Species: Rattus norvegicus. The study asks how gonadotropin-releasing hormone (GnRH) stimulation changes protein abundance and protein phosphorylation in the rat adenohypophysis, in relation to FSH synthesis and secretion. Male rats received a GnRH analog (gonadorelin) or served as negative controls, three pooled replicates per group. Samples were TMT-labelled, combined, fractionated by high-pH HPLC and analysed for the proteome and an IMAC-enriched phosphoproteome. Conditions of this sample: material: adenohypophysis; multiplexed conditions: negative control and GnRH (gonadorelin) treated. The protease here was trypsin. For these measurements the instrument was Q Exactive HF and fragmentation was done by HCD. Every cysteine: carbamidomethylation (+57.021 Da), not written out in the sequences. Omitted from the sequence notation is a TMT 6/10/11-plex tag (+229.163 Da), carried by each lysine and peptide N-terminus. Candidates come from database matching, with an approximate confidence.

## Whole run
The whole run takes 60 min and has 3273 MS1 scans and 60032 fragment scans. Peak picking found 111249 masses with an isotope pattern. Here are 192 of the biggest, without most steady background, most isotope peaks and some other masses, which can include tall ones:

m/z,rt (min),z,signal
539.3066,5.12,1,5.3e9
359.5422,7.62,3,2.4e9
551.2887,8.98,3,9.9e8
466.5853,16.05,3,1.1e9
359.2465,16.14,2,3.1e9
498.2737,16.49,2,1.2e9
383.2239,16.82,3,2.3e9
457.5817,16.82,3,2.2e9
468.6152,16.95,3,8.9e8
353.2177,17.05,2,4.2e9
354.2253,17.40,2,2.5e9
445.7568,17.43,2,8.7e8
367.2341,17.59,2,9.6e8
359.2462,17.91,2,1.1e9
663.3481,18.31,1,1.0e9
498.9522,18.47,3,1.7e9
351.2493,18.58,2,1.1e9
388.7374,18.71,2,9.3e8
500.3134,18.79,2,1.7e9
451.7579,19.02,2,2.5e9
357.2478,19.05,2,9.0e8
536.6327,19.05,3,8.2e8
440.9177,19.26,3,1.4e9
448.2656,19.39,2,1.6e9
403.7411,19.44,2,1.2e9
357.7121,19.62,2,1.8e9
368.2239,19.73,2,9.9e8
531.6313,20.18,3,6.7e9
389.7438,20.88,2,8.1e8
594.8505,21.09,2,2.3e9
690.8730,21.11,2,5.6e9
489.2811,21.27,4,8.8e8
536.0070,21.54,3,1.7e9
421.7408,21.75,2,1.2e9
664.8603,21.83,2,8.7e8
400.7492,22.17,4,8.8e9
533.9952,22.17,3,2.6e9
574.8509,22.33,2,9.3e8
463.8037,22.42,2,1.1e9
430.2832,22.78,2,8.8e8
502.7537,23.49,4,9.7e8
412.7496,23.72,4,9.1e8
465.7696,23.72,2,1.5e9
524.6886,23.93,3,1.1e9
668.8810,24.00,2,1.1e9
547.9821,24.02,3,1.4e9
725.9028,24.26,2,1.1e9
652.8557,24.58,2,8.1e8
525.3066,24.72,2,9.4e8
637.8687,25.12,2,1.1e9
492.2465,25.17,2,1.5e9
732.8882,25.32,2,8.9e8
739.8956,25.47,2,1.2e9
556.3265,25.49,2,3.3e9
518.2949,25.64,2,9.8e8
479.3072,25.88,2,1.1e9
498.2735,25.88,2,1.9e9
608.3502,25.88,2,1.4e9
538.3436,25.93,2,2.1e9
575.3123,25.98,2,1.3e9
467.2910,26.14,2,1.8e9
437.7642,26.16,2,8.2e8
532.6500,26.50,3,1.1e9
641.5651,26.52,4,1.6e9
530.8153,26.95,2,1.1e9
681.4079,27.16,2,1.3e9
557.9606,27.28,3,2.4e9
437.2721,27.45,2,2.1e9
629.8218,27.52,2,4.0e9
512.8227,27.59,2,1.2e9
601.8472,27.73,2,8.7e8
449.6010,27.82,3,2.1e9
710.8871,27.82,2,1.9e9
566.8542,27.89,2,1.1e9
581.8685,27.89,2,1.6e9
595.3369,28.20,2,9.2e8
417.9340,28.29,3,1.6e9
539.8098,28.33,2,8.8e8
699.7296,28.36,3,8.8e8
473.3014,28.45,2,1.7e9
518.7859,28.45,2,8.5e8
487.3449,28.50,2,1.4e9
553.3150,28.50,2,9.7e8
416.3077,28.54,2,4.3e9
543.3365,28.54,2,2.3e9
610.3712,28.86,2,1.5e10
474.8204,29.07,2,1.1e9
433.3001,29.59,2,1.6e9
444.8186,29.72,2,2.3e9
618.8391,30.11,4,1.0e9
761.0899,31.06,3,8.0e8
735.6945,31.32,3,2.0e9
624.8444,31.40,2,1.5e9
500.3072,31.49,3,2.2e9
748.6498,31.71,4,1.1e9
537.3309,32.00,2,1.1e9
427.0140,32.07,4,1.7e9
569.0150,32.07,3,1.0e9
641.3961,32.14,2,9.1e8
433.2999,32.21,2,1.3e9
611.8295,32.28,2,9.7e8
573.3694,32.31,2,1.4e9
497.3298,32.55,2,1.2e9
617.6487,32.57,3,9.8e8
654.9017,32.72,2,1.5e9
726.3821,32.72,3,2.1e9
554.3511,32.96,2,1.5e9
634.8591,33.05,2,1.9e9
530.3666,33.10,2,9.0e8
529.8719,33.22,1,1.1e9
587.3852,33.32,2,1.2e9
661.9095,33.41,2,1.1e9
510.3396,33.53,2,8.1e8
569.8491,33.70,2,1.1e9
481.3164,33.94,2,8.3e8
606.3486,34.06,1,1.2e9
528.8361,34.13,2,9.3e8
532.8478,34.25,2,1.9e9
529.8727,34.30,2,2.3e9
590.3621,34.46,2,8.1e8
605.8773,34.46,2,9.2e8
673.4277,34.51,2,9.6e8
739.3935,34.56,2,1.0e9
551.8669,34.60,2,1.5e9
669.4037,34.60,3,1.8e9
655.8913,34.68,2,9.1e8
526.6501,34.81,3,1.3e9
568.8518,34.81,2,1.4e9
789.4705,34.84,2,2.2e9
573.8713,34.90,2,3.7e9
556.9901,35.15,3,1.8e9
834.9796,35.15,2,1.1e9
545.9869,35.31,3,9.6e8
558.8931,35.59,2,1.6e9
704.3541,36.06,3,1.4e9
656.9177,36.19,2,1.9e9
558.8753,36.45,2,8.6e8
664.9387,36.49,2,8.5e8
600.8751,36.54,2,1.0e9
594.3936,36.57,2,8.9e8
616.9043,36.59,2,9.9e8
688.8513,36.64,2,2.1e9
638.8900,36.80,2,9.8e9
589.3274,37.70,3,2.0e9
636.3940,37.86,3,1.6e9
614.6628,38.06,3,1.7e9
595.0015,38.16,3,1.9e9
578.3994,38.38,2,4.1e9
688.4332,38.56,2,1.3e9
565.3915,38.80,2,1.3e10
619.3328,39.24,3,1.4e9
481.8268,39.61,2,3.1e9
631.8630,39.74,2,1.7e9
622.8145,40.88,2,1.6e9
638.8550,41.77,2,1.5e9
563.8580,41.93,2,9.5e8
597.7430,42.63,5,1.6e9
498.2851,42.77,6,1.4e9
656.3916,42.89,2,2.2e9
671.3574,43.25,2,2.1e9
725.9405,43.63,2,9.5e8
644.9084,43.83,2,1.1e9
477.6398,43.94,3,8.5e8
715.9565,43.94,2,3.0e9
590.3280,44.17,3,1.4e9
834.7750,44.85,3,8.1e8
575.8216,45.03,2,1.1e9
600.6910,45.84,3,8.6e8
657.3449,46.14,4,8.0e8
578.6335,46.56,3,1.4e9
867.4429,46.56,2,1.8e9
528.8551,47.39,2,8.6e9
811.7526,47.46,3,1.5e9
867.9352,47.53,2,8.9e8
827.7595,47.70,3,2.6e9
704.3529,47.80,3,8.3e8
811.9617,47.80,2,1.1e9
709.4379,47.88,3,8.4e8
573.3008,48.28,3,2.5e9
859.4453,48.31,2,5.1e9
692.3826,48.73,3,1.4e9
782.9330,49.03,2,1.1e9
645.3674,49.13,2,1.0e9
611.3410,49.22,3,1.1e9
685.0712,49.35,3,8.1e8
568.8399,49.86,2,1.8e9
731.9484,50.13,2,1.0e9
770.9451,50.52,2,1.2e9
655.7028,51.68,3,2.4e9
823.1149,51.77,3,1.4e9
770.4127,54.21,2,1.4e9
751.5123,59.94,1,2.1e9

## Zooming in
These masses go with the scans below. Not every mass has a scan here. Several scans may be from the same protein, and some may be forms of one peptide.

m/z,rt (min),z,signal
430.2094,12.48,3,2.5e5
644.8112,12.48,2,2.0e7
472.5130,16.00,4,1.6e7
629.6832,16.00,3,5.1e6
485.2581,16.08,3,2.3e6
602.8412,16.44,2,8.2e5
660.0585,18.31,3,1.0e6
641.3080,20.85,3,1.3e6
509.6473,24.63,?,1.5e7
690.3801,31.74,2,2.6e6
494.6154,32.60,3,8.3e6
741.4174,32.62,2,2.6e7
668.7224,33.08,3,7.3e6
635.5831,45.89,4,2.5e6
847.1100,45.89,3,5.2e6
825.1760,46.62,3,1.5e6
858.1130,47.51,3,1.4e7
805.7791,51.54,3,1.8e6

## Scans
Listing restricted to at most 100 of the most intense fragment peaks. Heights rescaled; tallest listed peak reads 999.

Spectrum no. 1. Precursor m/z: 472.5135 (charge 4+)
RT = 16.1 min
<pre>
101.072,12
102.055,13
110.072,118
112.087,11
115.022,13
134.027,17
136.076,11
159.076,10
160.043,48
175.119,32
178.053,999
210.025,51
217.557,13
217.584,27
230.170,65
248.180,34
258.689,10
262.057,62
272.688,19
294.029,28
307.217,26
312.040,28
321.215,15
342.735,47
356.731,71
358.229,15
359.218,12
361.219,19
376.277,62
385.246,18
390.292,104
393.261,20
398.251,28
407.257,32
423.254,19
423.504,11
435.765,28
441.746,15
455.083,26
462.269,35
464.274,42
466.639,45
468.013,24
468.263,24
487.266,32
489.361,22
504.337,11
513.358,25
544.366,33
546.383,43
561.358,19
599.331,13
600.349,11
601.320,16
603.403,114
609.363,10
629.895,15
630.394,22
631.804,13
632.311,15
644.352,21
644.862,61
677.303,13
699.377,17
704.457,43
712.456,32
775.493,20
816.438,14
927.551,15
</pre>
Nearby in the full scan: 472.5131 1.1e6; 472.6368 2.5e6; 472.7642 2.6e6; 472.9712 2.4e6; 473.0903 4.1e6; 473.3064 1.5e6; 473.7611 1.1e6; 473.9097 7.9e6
ID: QEITDKDHTVSR, probability 90%
Protein: Rho-associated protein kinase 1 (Rock1, Q63644)
Peak identities: imm. Q = 101.072, imm. E = 102.055, imm. H = 110.072, imm. R-NH3 = 112.087, y1 = 175.119, intact tag = 230.170, b1 = 358.229, y3 = 361.219, y4 = 462.269, precursor-H2O^4 = 468.013, precursor-NH3^4 = 468.263, b2 = 487.266, y5 = 599.331, b3 = 600.349, y9^2 = 644.352, b7^2 = 644.862, b5 = 816.438

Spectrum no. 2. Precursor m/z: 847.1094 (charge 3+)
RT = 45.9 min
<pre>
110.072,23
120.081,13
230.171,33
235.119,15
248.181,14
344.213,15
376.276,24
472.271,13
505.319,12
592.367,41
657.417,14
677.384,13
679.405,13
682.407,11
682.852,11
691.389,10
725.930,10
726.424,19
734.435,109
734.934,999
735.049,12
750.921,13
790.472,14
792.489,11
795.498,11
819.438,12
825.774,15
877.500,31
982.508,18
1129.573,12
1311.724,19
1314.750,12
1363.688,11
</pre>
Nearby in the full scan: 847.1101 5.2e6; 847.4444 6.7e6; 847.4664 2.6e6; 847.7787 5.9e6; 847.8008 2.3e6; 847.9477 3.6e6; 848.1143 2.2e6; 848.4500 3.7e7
ID: NGAPIIM(ox)SFPHFYQADEK, probability 90%
Protein: Lysosome membrane protein 2 (Scarb2, P27615)
Peak identities: imm. H = 110.072, imm. F = 120.081, intact tag = 230.171, b1 = 344.213, y1 = 376.276, b3 = 472.271, y2 = 505.319, b5 = 682.407, y4 = 691.389, b6 = 795.498, y5 = 819.438, precursor-CH4SO^3 = 825.774, y6 = 982.508, y7 = 1129.573, y9 = 1363.688

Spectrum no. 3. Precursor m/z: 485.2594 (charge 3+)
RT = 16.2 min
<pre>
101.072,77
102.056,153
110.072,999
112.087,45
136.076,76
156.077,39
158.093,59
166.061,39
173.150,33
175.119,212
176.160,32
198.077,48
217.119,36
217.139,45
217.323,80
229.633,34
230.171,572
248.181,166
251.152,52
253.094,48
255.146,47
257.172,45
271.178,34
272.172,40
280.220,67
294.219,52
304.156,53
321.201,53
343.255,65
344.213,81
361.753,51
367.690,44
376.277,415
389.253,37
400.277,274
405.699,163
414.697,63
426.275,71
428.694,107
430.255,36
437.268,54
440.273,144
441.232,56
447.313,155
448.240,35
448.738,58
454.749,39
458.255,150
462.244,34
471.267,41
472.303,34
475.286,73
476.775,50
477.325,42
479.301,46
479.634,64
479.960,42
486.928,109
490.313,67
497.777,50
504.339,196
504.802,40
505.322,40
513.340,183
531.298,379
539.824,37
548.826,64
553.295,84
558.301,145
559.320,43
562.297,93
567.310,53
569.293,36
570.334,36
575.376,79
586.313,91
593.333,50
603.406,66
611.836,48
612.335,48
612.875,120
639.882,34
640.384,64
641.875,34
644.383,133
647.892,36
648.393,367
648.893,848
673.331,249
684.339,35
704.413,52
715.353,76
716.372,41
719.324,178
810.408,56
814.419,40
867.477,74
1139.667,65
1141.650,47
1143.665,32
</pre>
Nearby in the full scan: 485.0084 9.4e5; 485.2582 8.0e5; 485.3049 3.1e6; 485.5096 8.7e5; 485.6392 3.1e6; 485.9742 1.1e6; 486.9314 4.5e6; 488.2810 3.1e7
ID: SVDIHDSAQPR, probability 99%
Protein: Brefeldin A-inhibited guanine nucleotide-exchange protein 1 (Arfgef1, D4A631)
Peak identities: imm. Q = 101.072, imm. H = 110.072, imm. R-NH3 = 112.087, y1-NH3 = 158.093, y1 = 175.119, intact tag = 230.171, y2-NH3 = 255.146, y2 = 272.172, y7^2 = 405.699, b6^2 = 448.738, y8^2 = 462.244, y4 = 471.267, b3 = 531.298, y5 = 558.301, y10^2 = 569.293, b4 = 644.383, y6 = 673.331

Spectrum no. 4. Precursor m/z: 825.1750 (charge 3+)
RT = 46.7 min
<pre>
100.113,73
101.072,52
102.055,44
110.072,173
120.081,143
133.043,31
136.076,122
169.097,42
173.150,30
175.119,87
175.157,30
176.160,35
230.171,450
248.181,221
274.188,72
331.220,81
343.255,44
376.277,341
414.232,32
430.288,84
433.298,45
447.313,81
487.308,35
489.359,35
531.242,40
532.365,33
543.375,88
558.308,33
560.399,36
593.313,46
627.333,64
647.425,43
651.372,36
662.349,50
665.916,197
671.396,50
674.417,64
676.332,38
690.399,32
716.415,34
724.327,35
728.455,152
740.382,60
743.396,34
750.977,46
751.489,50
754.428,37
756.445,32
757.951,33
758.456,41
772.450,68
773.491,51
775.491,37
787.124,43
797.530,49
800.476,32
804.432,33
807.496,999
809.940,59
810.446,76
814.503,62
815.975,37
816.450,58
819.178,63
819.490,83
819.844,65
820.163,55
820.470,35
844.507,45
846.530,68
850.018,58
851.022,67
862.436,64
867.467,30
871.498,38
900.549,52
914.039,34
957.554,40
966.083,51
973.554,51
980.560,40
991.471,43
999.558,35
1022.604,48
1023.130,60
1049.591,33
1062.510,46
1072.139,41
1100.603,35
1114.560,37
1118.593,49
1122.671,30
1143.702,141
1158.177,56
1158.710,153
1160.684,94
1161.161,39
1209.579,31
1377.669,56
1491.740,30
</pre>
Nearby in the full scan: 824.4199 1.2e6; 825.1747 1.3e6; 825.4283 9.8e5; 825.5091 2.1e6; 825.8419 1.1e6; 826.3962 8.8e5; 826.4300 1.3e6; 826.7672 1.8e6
ID: TVLMVAEKPSLAQSIAK, probability 99%
Protein: DNA topoisomerase (Top3b, D4A9Z2)
Peak identities: imm. Q = 101.072, imm. E = 102.055, intact tag = 230.171, b1 = 331.220, y1 = 376.277, b2 = 430.288, y2 = 447.313, b3 = 543.375, y3 = 560.399, y4 = 647.425, b8^2 = 665.916, EKPS internal = 671.396, b4 = 674.417, y10^2 = 750.977, b10^2 = 757.951, y5-NH3 = 758.456, b5 = 773.491, y5 = 775.491, b11^2 = 814.503, precursor-H2O^3 = 819.178, precursor-NH3^3 = 819.490, b6 = 844.507, y6 = 846.530, b12^2 = 850.018, y12^2 = 851.022, y13^2 = 900.549, b13^2 = 914.039, b14^2 = 957.554, y14^2 = 966.083, b7 = 973.554, y15^2 = 1022.604, y16^2 = 1072.139, y9 = 1143.702

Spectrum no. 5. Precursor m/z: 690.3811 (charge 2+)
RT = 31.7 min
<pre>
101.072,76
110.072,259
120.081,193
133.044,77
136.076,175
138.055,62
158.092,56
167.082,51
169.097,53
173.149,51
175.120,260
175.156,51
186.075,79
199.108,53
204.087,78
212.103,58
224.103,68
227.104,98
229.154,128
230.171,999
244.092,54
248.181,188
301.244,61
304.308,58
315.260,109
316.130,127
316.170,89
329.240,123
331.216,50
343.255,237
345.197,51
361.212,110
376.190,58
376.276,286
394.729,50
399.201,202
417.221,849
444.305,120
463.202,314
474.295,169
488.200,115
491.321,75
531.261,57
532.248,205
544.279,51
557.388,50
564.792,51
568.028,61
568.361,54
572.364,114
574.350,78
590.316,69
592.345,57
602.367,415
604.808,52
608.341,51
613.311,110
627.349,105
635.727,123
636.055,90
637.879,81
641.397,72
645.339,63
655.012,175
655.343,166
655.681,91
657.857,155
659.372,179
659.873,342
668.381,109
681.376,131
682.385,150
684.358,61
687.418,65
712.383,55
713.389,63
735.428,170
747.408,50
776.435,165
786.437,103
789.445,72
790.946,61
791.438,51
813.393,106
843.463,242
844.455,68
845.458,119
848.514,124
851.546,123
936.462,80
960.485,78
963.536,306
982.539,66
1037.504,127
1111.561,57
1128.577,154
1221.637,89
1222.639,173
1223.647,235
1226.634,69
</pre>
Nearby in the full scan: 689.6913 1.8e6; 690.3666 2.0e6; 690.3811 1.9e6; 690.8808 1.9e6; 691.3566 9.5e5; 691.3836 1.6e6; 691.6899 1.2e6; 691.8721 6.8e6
ID: LTQYIDGQGR, probability 99%
Protein: Calcium/calmodulin-dependent protein kinase type II subunit beta (Camk2b, P08413) (or a close relative)
Peak identities: imm. Q = 101.072, imm. Y = 136.076, y1-NH3 = 158.092, y1 = 175.120, intact tag = 230.171, a1 = 315.260, b1 = 343.255, y4 = 417.221, b2 = 444.305, y5 = 532.248, b3 = 572.364, y6 = 645.339, precursor-H2O^2 = 681.376, b4 = 735.428, b5 = 848.514, y8 = 936.462, b6 = 963.536, y9 = 1037.504

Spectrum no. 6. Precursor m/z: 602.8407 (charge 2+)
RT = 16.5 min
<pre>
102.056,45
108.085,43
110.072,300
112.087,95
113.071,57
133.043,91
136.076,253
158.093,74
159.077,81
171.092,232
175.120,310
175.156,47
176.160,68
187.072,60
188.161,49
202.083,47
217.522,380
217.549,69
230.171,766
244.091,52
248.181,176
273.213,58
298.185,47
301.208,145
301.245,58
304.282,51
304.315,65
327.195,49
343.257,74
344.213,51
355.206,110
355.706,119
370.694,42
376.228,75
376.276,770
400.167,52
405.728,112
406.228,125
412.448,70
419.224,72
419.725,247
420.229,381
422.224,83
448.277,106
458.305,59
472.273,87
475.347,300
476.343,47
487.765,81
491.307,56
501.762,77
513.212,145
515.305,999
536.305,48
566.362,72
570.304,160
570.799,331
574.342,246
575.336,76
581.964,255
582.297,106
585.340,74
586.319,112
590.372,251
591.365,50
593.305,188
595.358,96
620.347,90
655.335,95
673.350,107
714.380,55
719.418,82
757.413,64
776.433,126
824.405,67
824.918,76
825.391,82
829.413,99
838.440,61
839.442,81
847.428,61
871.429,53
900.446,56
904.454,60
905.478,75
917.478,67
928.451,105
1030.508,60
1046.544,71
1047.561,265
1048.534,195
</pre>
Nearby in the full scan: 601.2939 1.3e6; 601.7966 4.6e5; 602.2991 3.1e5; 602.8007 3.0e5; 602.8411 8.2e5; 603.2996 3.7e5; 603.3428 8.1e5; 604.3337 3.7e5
ID: no reliable match

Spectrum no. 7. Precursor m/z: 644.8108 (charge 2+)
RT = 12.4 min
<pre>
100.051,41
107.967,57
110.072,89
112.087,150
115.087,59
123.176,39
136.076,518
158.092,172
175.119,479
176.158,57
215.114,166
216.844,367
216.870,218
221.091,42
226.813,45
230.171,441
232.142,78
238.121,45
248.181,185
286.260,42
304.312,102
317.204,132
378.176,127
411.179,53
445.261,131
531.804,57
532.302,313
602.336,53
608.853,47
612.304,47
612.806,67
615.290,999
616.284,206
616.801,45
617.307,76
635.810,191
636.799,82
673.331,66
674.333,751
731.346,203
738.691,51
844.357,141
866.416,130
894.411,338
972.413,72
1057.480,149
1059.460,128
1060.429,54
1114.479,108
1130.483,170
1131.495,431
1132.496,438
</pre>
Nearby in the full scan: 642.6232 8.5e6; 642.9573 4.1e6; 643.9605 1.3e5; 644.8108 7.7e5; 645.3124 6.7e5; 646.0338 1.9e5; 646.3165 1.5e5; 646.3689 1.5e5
ID: SQGGDGYYGR, probability 99%
Protein: Rho-associated protein kinase 1 (Rock1, Q63644) (or a close relative)
Peak identities: imm. R-NH3 = 112.087, imm. Y = 136.076, y1-NH3 = 158.092, y1 = 175.119, y2-NH3 = 215.114, GY internal = 221.091, intact tag = 230.171, y2 = 232.142, b1 = 317.204, y3-NH3 = 378.176, b2 = 445.261, y5 = 615.290, precursor-H2O^2 = 635.810, b5 = 674.333, b6 = 731.346, y8 = 844.357, a7 = 866.416, b7 = 894.411, y9 = 972.413, b8 = 1057.480, b9 = 1114.479

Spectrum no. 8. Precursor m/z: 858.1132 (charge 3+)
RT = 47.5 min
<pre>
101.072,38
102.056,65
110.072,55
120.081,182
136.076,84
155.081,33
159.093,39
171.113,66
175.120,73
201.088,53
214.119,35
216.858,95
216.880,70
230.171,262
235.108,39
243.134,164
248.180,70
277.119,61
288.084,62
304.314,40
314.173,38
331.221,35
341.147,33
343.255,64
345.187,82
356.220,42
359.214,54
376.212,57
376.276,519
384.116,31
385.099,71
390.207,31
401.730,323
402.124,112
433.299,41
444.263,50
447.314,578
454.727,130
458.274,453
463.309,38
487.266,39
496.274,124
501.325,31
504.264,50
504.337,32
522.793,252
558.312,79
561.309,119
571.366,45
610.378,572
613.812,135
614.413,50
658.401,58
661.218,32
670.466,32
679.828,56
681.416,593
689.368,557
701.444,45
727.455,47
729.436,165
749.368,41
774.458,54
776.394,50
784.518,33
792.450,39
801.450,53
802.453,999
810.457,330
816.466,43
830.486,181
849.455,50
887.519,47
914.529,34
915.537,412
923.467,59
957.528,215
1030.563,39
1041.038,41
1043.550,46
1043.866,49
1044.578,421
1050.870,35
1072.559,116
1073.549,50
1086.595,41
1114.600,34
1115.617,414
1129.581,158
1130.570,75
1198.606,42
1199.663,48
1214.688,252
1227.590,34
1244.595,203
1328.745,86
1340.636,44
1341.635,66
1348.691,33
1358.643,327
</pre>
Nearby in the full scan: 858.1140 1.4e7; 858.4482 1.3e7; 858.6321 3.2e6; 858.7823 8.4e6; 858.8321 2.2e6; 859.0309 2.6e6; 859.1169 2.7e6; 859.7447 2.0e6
ID: TTEQLIEAVNN(deam)GDFEAYAK, probability 95%
Protein: Calcium/calmodulin-dependent protein kinase type II subunit beta (Camk2b, P08413)
Peak identities: imm. Q = 101.072, imm. E = 102.056, imm. F = 120.081, imm. Y = 136.076, AV internal = 171.113, EA internal = 201.088, VN internal = 214.119, intact tag = 230.171, AY internal = 235.108, IE internal = 243.134, FE internal = 277.119, N(deam)GD internal = 288.084, IEA internal = 314.173, b1 = 331.221, LIE internal = 356.220, y1 = 376.276, NN(deam)GD internal = 402.124, y2 = 447.314, b3 = 561.309, y3 = 610.378, y10^2 = 679.828, y4 = 681.416, b4 = 689.368, a5 = 774.458, y5-H2O = 792.450, b5 = 802.453, y5 = 810.457, b6 = 915.537, y6 = 957.528, b7 = 1044.578, y7 = 1072.559, b8 = 1115.617, y8 = 1129.581, b9 = 1214.688, y9 = 1244.595, y10-H2O = 1340.636, y10-H2O iso1 = 1341.635, y10 = 1358.643

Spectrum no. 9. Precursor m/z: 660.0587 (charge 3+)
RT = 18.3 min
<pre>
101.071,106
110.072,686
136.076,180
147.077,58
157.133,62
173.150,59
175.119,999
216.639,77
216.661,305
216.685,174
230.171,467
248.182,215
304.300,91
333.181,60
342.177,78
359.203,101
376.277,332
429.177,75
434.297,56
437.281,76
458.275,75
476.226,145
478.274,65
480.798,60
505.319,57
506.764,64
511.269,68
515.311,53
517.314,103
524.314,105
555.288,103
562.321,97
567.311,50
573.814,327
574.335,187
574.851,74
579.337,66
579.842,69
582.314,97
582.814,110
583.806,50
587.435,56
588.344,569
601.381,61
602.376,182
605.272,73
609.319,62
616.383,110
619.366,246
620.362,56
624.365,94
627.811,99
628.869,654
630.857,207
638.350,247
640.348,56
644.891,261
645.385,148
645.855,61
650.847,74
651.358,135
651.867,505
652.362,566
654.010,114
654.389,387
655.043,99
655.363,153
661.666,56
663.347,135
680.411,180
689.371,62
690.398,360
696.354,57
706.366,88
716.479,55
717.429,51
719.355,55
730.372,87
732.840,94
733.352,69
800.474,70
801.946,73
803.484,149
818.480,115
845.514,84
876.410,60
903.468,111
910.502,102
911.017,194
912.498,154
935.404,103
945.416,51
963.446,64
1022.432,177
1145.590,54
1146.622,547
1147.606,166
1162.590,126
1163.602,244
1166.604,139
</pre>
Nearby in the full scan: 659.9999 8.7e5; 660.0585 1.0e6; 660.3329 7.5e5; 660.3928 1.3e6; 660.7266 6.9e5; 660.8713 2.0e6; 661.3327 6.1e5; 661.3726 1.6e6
ID: KASQSSQLANEK, probability 99%
Protein: Rho-associated protein kinase 1 (Rock1, Q63644)
Peak identities: imm. Q = 101.071, intact tag = 230.171, y1 = 376.277, b4^2 = 437.281, b5^2 = 480.798, y2 = 505.319, b6-H2O^2 = 515.311, b6^2 = 524.314, b7-H2O^2 = 579.337, b7-H2O^2 iso1 = 579.842, b1 = 587.435, b7^2 = 588.344, y3 = 619.366, b8^2 = 644.891, precursor-NH3^3 = 654.389, b9^2 = 680.411, y4 = 690.398, b11^2 = 801.946, y5 = 803.484

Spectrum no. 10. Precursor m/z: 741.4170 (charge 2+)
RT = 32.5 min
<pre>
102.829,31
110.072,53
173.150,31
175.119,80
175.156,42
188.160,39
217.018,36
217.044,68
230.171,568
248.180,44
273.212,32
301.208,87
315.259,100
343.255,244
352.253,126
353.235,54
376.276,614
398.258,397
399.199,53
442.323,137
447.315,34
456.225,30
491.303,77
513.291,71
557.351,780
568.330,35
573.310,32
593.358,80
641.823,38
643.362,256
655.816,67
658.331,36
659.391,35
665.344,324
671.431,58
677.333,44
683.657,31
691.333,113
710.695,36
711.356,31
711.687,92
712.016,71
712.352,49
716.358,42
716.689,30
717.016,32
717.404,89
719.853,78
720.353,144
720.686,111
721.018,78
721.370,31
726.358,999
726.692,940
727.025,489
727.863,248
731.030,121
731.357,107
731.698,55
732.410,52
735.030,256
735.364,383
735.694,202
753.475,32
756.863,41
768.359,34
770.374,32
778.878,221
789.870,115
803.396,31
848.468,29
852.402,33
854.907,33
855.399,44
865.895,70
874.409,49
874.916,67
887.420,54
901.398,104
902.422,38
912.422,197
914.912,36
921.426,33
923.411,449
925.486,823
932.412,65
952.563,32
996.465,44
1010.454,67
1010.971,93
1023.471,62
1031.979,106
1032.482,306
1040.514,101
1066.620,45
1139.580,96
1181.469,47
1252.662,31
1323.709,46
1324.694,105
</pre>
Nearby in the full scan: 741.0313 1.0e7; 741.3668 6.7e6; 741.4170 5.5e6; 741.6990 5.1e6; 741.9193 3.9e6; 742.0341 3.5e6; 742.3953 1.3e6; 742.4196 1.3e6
ID: LVDPVAGAGGPGSR, probability 99%
Protein: CD2 antigen cytoplasmic tail-binding protein 2 (Cd2bp2, F7FJA7)
Peak identities: y1 = 175.119, intact tag = 230.171, a1 = 315.259, b1 = 343.255, y4-NH3 = 399.199, b2 = 442.323, y5-NH3 = 456.225, b3 = 557.351, y8 = 658.331, y9-H2O = 711.356, precursor-H2O^2 = 732.410, b5 = 753.475, y11 = 925.486, b8 = 952.563, y12 = 1040.514, b10 = 1066.620, y13 = 1139.580

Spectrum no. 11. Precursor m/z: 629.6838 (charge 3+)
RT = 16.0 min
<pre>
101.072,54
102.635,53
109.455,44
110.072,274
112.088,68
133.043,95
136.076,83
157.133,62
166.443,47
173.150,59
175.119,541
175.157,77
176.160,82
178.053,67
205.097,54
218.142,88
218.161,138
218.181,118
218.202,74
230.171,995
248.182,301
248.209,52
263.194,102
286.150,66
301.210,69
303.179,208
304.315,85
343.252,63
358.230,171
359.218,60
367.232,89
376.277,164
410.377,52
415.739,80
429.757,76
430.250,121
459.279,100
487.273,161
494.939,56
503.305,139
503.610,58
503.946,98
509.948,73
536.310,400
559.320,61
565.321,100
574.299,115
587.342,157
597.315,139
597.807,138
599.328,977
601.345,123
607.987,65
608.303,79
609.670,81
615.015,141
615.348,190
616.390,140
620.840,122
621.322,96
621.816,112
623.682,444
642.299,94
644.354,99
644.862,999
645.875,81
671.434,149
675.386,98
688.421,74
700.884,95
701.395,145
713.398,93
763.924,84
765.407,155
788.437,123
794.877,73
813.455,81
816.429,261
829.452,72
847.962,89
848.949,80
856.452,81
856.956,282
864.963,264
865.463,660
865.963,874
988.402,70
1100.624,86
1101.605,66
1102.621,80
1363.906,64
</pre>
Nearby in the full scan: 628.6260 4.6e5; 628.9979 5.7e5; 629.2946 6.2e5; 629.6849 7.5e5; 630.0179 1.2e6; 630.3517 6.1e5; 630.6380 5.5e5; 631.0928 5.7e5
The same neutral mass as scan 1, at another charge and at about the same time. Recurring here: scan 1's b1, b2, b5, b7^2, y1, y5 and y9^2.
ID: QEITDKDHTVSR, probability 99%
Protein: Rho-associated protein kinase 1 (Rock1, Q63644)
Peak identities: imm. Q = 101.072, imm. H = 110.072, imm. R-NH3 = 112.088, y1 = 175.119, intact tag = 230.171, b1 = 358.230, a2 = 459.279, b2 = 487.273, y7^2 = 536.310, b6^2 = 587.342, y5 = 599.328, precursor-H2O^3 = 623.682, y9^2 = 644.354, b7^2 = 644.862, y10^2 = 700.884, b4 = 701.395, b8^2 = 713.398, b9^2 = 763.924, y11^2 = 765.407, a5 = 788.437, b10^2 = 813.455, b5 = 816.429, b11-H2O^2 = 847.962, b11^2 = 856.956

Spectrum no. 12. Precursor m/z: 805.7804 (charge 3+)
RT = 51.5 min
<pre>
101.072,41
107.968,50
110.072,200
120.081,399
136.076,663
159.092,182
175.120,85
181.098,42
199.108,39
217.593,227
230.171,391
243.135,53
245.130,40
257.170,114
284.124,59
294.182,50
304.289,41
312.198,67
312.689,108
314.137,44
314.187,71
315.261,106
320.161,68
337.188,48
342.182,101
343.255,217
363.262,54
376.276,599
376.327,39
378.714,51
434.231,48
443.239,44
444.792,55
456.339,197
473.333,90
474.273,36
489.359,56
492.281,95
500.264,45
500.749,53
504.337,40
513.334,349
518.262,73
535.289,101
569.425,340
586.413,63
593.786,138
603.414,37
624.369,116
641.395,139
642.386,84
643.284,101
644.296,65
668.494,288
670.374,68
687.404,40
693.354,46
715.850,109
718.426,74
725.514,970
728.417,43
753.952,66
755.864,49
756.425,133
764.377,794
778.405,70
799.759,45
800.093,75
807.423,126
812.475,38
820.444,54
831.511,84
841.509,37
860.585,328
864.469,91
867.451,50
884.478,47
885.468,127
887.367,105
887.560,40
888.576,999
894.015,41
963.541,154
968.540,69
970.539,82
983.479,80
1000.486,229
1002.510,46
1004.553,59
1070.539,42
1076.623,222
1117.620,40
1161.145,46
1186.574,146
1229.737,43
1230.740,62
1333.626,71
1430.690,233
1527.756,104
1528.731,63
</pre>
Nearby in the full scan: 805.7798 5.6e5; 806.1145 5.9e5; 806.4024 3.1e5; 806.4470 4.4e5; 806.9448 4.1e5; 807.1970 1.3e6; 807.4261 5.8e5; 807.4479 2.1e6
ID: ILLVGYPPFWDEDQHK, probability 99%
Protein: Calcium/calmodulin-dependent protein kinase type II subunit beta (Camk2b, P08413) (or a close relative)
Peak identities: imm. Q = 101.072, imm. H = 110.072, imm. F = 120.081, imm. Y = 136.076, imm. W = 159.092, intact tag = 230.171, PF internal = 245.130, y2^2 = 257.170, y3-NH3^2 = 312.689, a1 = 315.261, VGY internal = 320.161, PPF internal = 342.182, b1 = 343.255, y1 = 376.276, y4^2 = 378.714, y5-H2O^2 = 434.231, y5^2 = 443.239, b2 = 456.339, y6^2 = 500.749, y2 = 513.334, b3 = 569.425, y7^2 = 593.786, y3-NH3 = 624.369, y3 = 641.395, b4 = 668.494, y9^2 = 715.850, b5 = 725.514, y10-NH3^2 = 755.864, y4 = 756.425, y10^2 = 764.377, precursor-NH3^3 = 800.093, a6 = 860.585, y5-H2O = 867.451, y5 = 885.468, b6 = 888.576, y6-NH3 = 983.479, y6 = 1000.486, y7 = 1186.574, b9 = 1229.737, b9 iso1 = 1230.740, y8 = 1333.626, y9 = 1430.690, y10 = 1527.756

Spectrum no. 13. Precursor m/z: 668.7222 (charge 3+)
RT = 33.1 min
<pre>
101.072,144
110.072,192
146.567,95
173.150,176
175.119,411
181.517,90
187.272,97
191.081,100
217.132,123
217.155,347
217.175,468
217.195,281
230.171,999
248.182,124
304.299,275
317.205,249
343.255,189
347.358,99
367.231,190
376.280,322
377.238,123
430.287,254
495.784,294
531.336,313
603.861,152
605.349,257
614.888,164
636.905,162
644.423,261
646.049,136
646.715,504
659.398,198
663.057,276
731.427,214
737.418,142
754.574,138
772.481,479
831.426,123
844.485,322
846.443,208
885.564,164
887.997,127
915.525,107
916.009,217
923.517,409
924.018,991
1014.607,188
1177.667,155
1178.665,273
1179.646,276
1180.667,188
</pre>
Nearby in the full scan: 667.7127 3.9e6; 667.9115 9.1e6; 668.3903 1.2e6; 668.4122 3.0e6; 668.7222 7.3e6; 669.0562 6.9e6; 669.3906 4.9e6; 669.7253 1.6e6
ID: SLTLQLEQESNKR, probability 99%
Protein: Rho-associated protein kinase 1 (Rock1, Q63644)
Peak identities: imm. Q = 101.072, y1 = 175.119, intact tag = 230.171, b1 = 317.205, y4^2 = 367.231, b2 = 430.287, y6^2 = 495.784, b3 = 531.336, b4 = 644.423, y10^2 = 737.418, b5 = 772.481, y12^2 = 844.485, b6 = 885.564, b12^2 = 915.525, b7 = 1014.607

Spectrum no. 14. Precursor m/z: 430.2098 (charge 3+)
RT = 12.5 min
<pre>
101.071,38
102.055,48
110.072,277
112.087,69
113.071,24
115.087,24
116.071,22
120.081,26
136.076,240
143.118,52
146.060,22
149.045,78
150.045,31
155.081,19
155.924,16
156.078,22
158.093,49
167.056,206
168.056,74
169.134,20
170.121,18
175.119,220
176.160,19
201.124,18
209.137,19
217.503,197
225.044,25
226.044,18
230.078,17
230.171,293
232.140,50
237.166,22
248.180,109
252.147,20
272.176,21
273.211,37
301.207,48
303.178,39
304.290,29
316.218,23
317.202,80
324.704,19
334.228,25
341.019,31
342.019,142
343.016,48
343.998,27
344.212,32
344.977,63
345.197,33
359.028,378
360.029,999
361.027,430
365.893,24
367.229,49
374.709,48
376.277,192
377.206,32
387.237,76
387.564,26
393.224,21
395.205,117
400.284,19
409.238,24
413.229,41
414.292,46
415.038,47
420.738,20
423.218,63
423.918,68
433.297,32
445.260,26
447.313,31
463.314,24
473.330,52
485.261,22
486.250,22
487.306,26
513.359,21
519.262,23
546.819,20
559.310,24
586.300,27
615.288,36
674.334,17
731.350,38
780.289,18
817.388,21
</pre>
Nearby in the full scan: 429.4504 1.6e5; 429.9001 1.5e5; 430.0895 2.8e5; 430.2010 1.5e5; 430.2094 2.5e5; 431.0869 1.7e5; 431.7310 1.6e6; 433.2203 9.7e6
The same neutral mass as scan 7, at another charge and at about the same time. Shared peaks include scan 7's b1, b2, b5, b6, y1, y2 and y5.
ID: SQGGDGYYGR, probability 90%
Protein: Rho-associated protein kinase 1 (Rock1, Q63644) (or a close relative)
Peak identities: imm. Q = 101.071, imm. R-NH3 = 112.087, imm. Y = 136.076, y1-NH3 = 158.093, y1 = 175.119, intact tag = 230.171, y2 = 232.140, b1 = 317.202, y3 = 395.205, b2 = 445.260, b3-NH3 = 485.261, b4 = 559.310, y5 = 615.288, b5 = 674.334, b6 = 731.350

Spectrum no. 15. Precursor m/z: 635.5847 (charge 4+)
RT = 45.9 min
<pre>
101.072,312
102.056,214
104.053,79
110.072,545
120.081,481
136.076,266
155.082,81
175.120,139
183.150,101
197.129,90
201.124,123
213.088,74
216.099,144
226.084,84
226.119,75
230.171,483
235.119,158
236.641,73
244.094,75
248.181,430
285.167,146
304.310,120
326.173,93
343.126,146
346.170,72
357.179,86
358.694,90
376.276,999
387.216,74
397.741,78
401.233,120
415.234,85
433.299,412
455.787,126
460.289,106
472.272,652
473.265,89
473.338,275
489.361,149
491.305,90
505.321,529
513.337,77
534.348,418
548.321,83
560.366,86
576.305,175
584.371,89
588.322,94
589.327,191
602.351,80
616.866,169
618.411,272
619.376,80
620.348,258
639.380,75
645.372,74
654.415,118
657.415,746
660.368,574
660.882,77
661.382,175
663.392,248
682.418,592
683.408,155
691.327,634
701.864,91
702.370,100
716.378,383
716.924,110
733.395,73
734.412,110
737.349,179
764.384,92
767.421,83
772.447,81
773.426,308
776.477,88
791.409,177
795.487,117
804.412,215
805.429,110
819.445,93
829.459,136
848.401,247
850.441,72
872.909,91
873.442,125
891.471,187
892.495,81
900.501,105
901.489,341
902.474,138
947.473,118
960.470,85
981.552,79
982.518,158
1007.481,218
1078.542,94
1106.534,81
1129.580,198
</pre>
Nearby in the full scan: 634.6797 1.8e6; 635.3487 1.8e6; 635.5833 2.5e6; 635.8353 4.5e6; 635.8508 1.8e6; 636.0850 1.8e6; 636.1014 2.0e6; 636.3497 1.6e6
Same neutral mass as scan 2, at another charge and at about the same time. Recurring here: that scan's b3, b5, b6, y1, y2, y5, y6 and y7.
ID: NGAPIIM(ox)SFPHFYQADEK, probability 99%
Protein: Lysosome membrane protein 2 (Scarb2, P27615)
Peak identities: imm. Q = 101.072, imm. E = 102.056, imm. M = 104.053, imm. H = 110.072, imm. F = 120.081, imm. Y = 136.076, GAP internal = 226.119, intact tag = 230.171, y1 = 376.276, b2 = 401.233, b3 = 472.272, y2 = 505.321, y3 = 620.348, a5 = 654.415, b5 = 682.418, b6 = 795.487, y5 = 819.445, y12^2 = 872.909, b15^2 = 960.470, y6 = 982.518, y7 = 1129.580
Likely co-fragmented peptide: TQEQLASEMAELTAR (3+, m/z 636.33): y1 = 175.120, y4 = 460.289, b3 = 588.322, y6 = 660.368, b4 = 716.378, y7 = 791.409, b5 = 829.459, b6 = 900.501, y9 = 1007.481

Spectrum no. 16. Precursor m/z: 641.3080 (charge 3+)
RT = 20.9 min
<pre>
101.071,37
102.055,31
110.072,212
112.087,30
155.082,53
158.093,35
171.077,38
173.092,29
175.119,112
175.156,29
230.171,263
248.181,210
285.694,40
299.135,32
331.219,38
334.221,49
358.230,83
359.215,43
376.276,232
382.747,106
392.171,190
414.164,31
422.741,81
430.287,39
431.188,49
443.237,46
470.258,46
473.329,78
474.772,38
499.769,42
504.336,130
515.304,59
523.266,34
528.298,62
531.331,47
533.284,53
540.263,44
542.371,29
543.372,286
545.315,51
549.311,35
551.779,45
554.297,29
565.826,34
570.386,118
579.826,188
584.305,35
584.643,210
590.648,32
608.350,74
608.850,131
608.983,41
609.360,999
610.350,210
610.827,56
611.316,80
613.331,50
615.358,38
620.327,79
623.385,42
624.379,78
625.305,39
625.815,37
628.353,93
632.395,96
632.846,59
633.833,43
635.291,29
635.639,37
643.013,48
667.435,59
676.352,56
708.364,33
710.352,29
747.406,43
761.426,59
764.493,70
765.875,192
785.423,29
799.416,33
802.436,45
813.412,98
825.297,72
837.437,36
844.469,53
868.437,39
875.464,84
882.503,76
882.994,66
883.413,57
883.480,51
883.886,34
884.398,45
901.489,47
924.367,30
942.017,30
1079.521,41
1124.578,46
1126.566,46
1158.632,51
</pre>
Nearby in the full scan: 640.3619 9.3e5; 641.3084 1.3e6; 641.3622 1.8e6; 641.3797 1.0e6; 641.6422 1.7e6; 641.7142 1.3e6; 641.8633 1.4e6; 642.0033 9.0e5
ID: SGRPEELVSCADCGR, probability 90%
Protein: Double PHD fingers 3 (Dpf3, D3Z9E7)
Peak identities: imm. E = 102.055, imm. R-NH3 = 112.087, y1-NH3 = 158.093, y1 = 175.119, intact tag = 230.171, y3 = 392.171, b6^2 = 443.237, b8^2 = 549.311, b4-H2O = 609.360, b4-NH3 = 610.350, b11^2 = 708.364, b12^2 = 765.875, y7 = 825.297, b6-NH3 = 868.437, y8 = 924.367

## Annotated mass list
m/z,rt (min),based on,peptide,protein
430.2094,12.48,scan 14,SQGGDGYYGR,Rock1 (or a close relative)
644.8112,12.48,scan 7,SQGGDGYYGR,Rock1 (or a close relative)
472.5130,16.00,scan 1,QEITDKDHTVSR,Rock1
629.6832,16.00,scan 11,QEITDKDHTVSR,Rock1
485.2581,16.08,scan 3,SVDIHDSAQPR,Arfgef1
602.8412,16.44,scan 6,unlabelled,-
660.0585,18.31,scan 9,KASQSSQLANEK,Rock1
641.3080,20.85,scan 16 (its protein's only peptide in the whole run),SGRPEELVSCADCGR,Dpf3 (rests on one peptide)
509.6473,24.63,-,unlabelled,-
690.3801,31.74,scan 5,LTQYIDGQGR,Camk2b (or a close relative)
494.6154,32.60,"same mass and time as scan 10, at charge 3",LVDPVAGAGGPGSR,Cd2bp2
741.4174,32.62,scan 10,LVDPVAGAGGPGSR,Cd2bp2
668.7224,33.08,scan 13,SLTLQLEQESNKR,Rock1
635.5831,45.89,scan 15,NGAPIIM(ox)SFPHFYQADEK,Scarb2
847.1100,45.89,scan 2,NGAPIIM(ox)SFPHFYQADEK,Scarb2
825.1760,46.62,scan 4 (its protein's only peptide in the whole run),TVLMVAEKPSLAQSIAK,Top3b (rests on one peptide)
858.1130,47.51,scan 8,TTEQLIEAVNN(deam)GDFEAYAK,Camk2b
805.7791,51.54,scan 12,ILLVGYPPFWDEDQHK,Camk2b (or a close relative)

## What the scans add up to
- Scans 1, 7, 9, 11, 13 and 14: 4 peptides of Rho-associated protein kinase 1 (Rock1, Q63644). These scans cover residues 248-257, 528-539, 771-783 and 929-940 of its 1369 residues. 1 of the peptides could also come from a close relative.
- Scans 5, 8 and 12: 3 peptides of Calcium/calmodulin-dependent protein kinase type II subunit beta (Camk2b, P08413). These scans cover residues 206-221, 417-435 and 498-507 of its 542 residues. 2 of the peptides could also come from a close relative.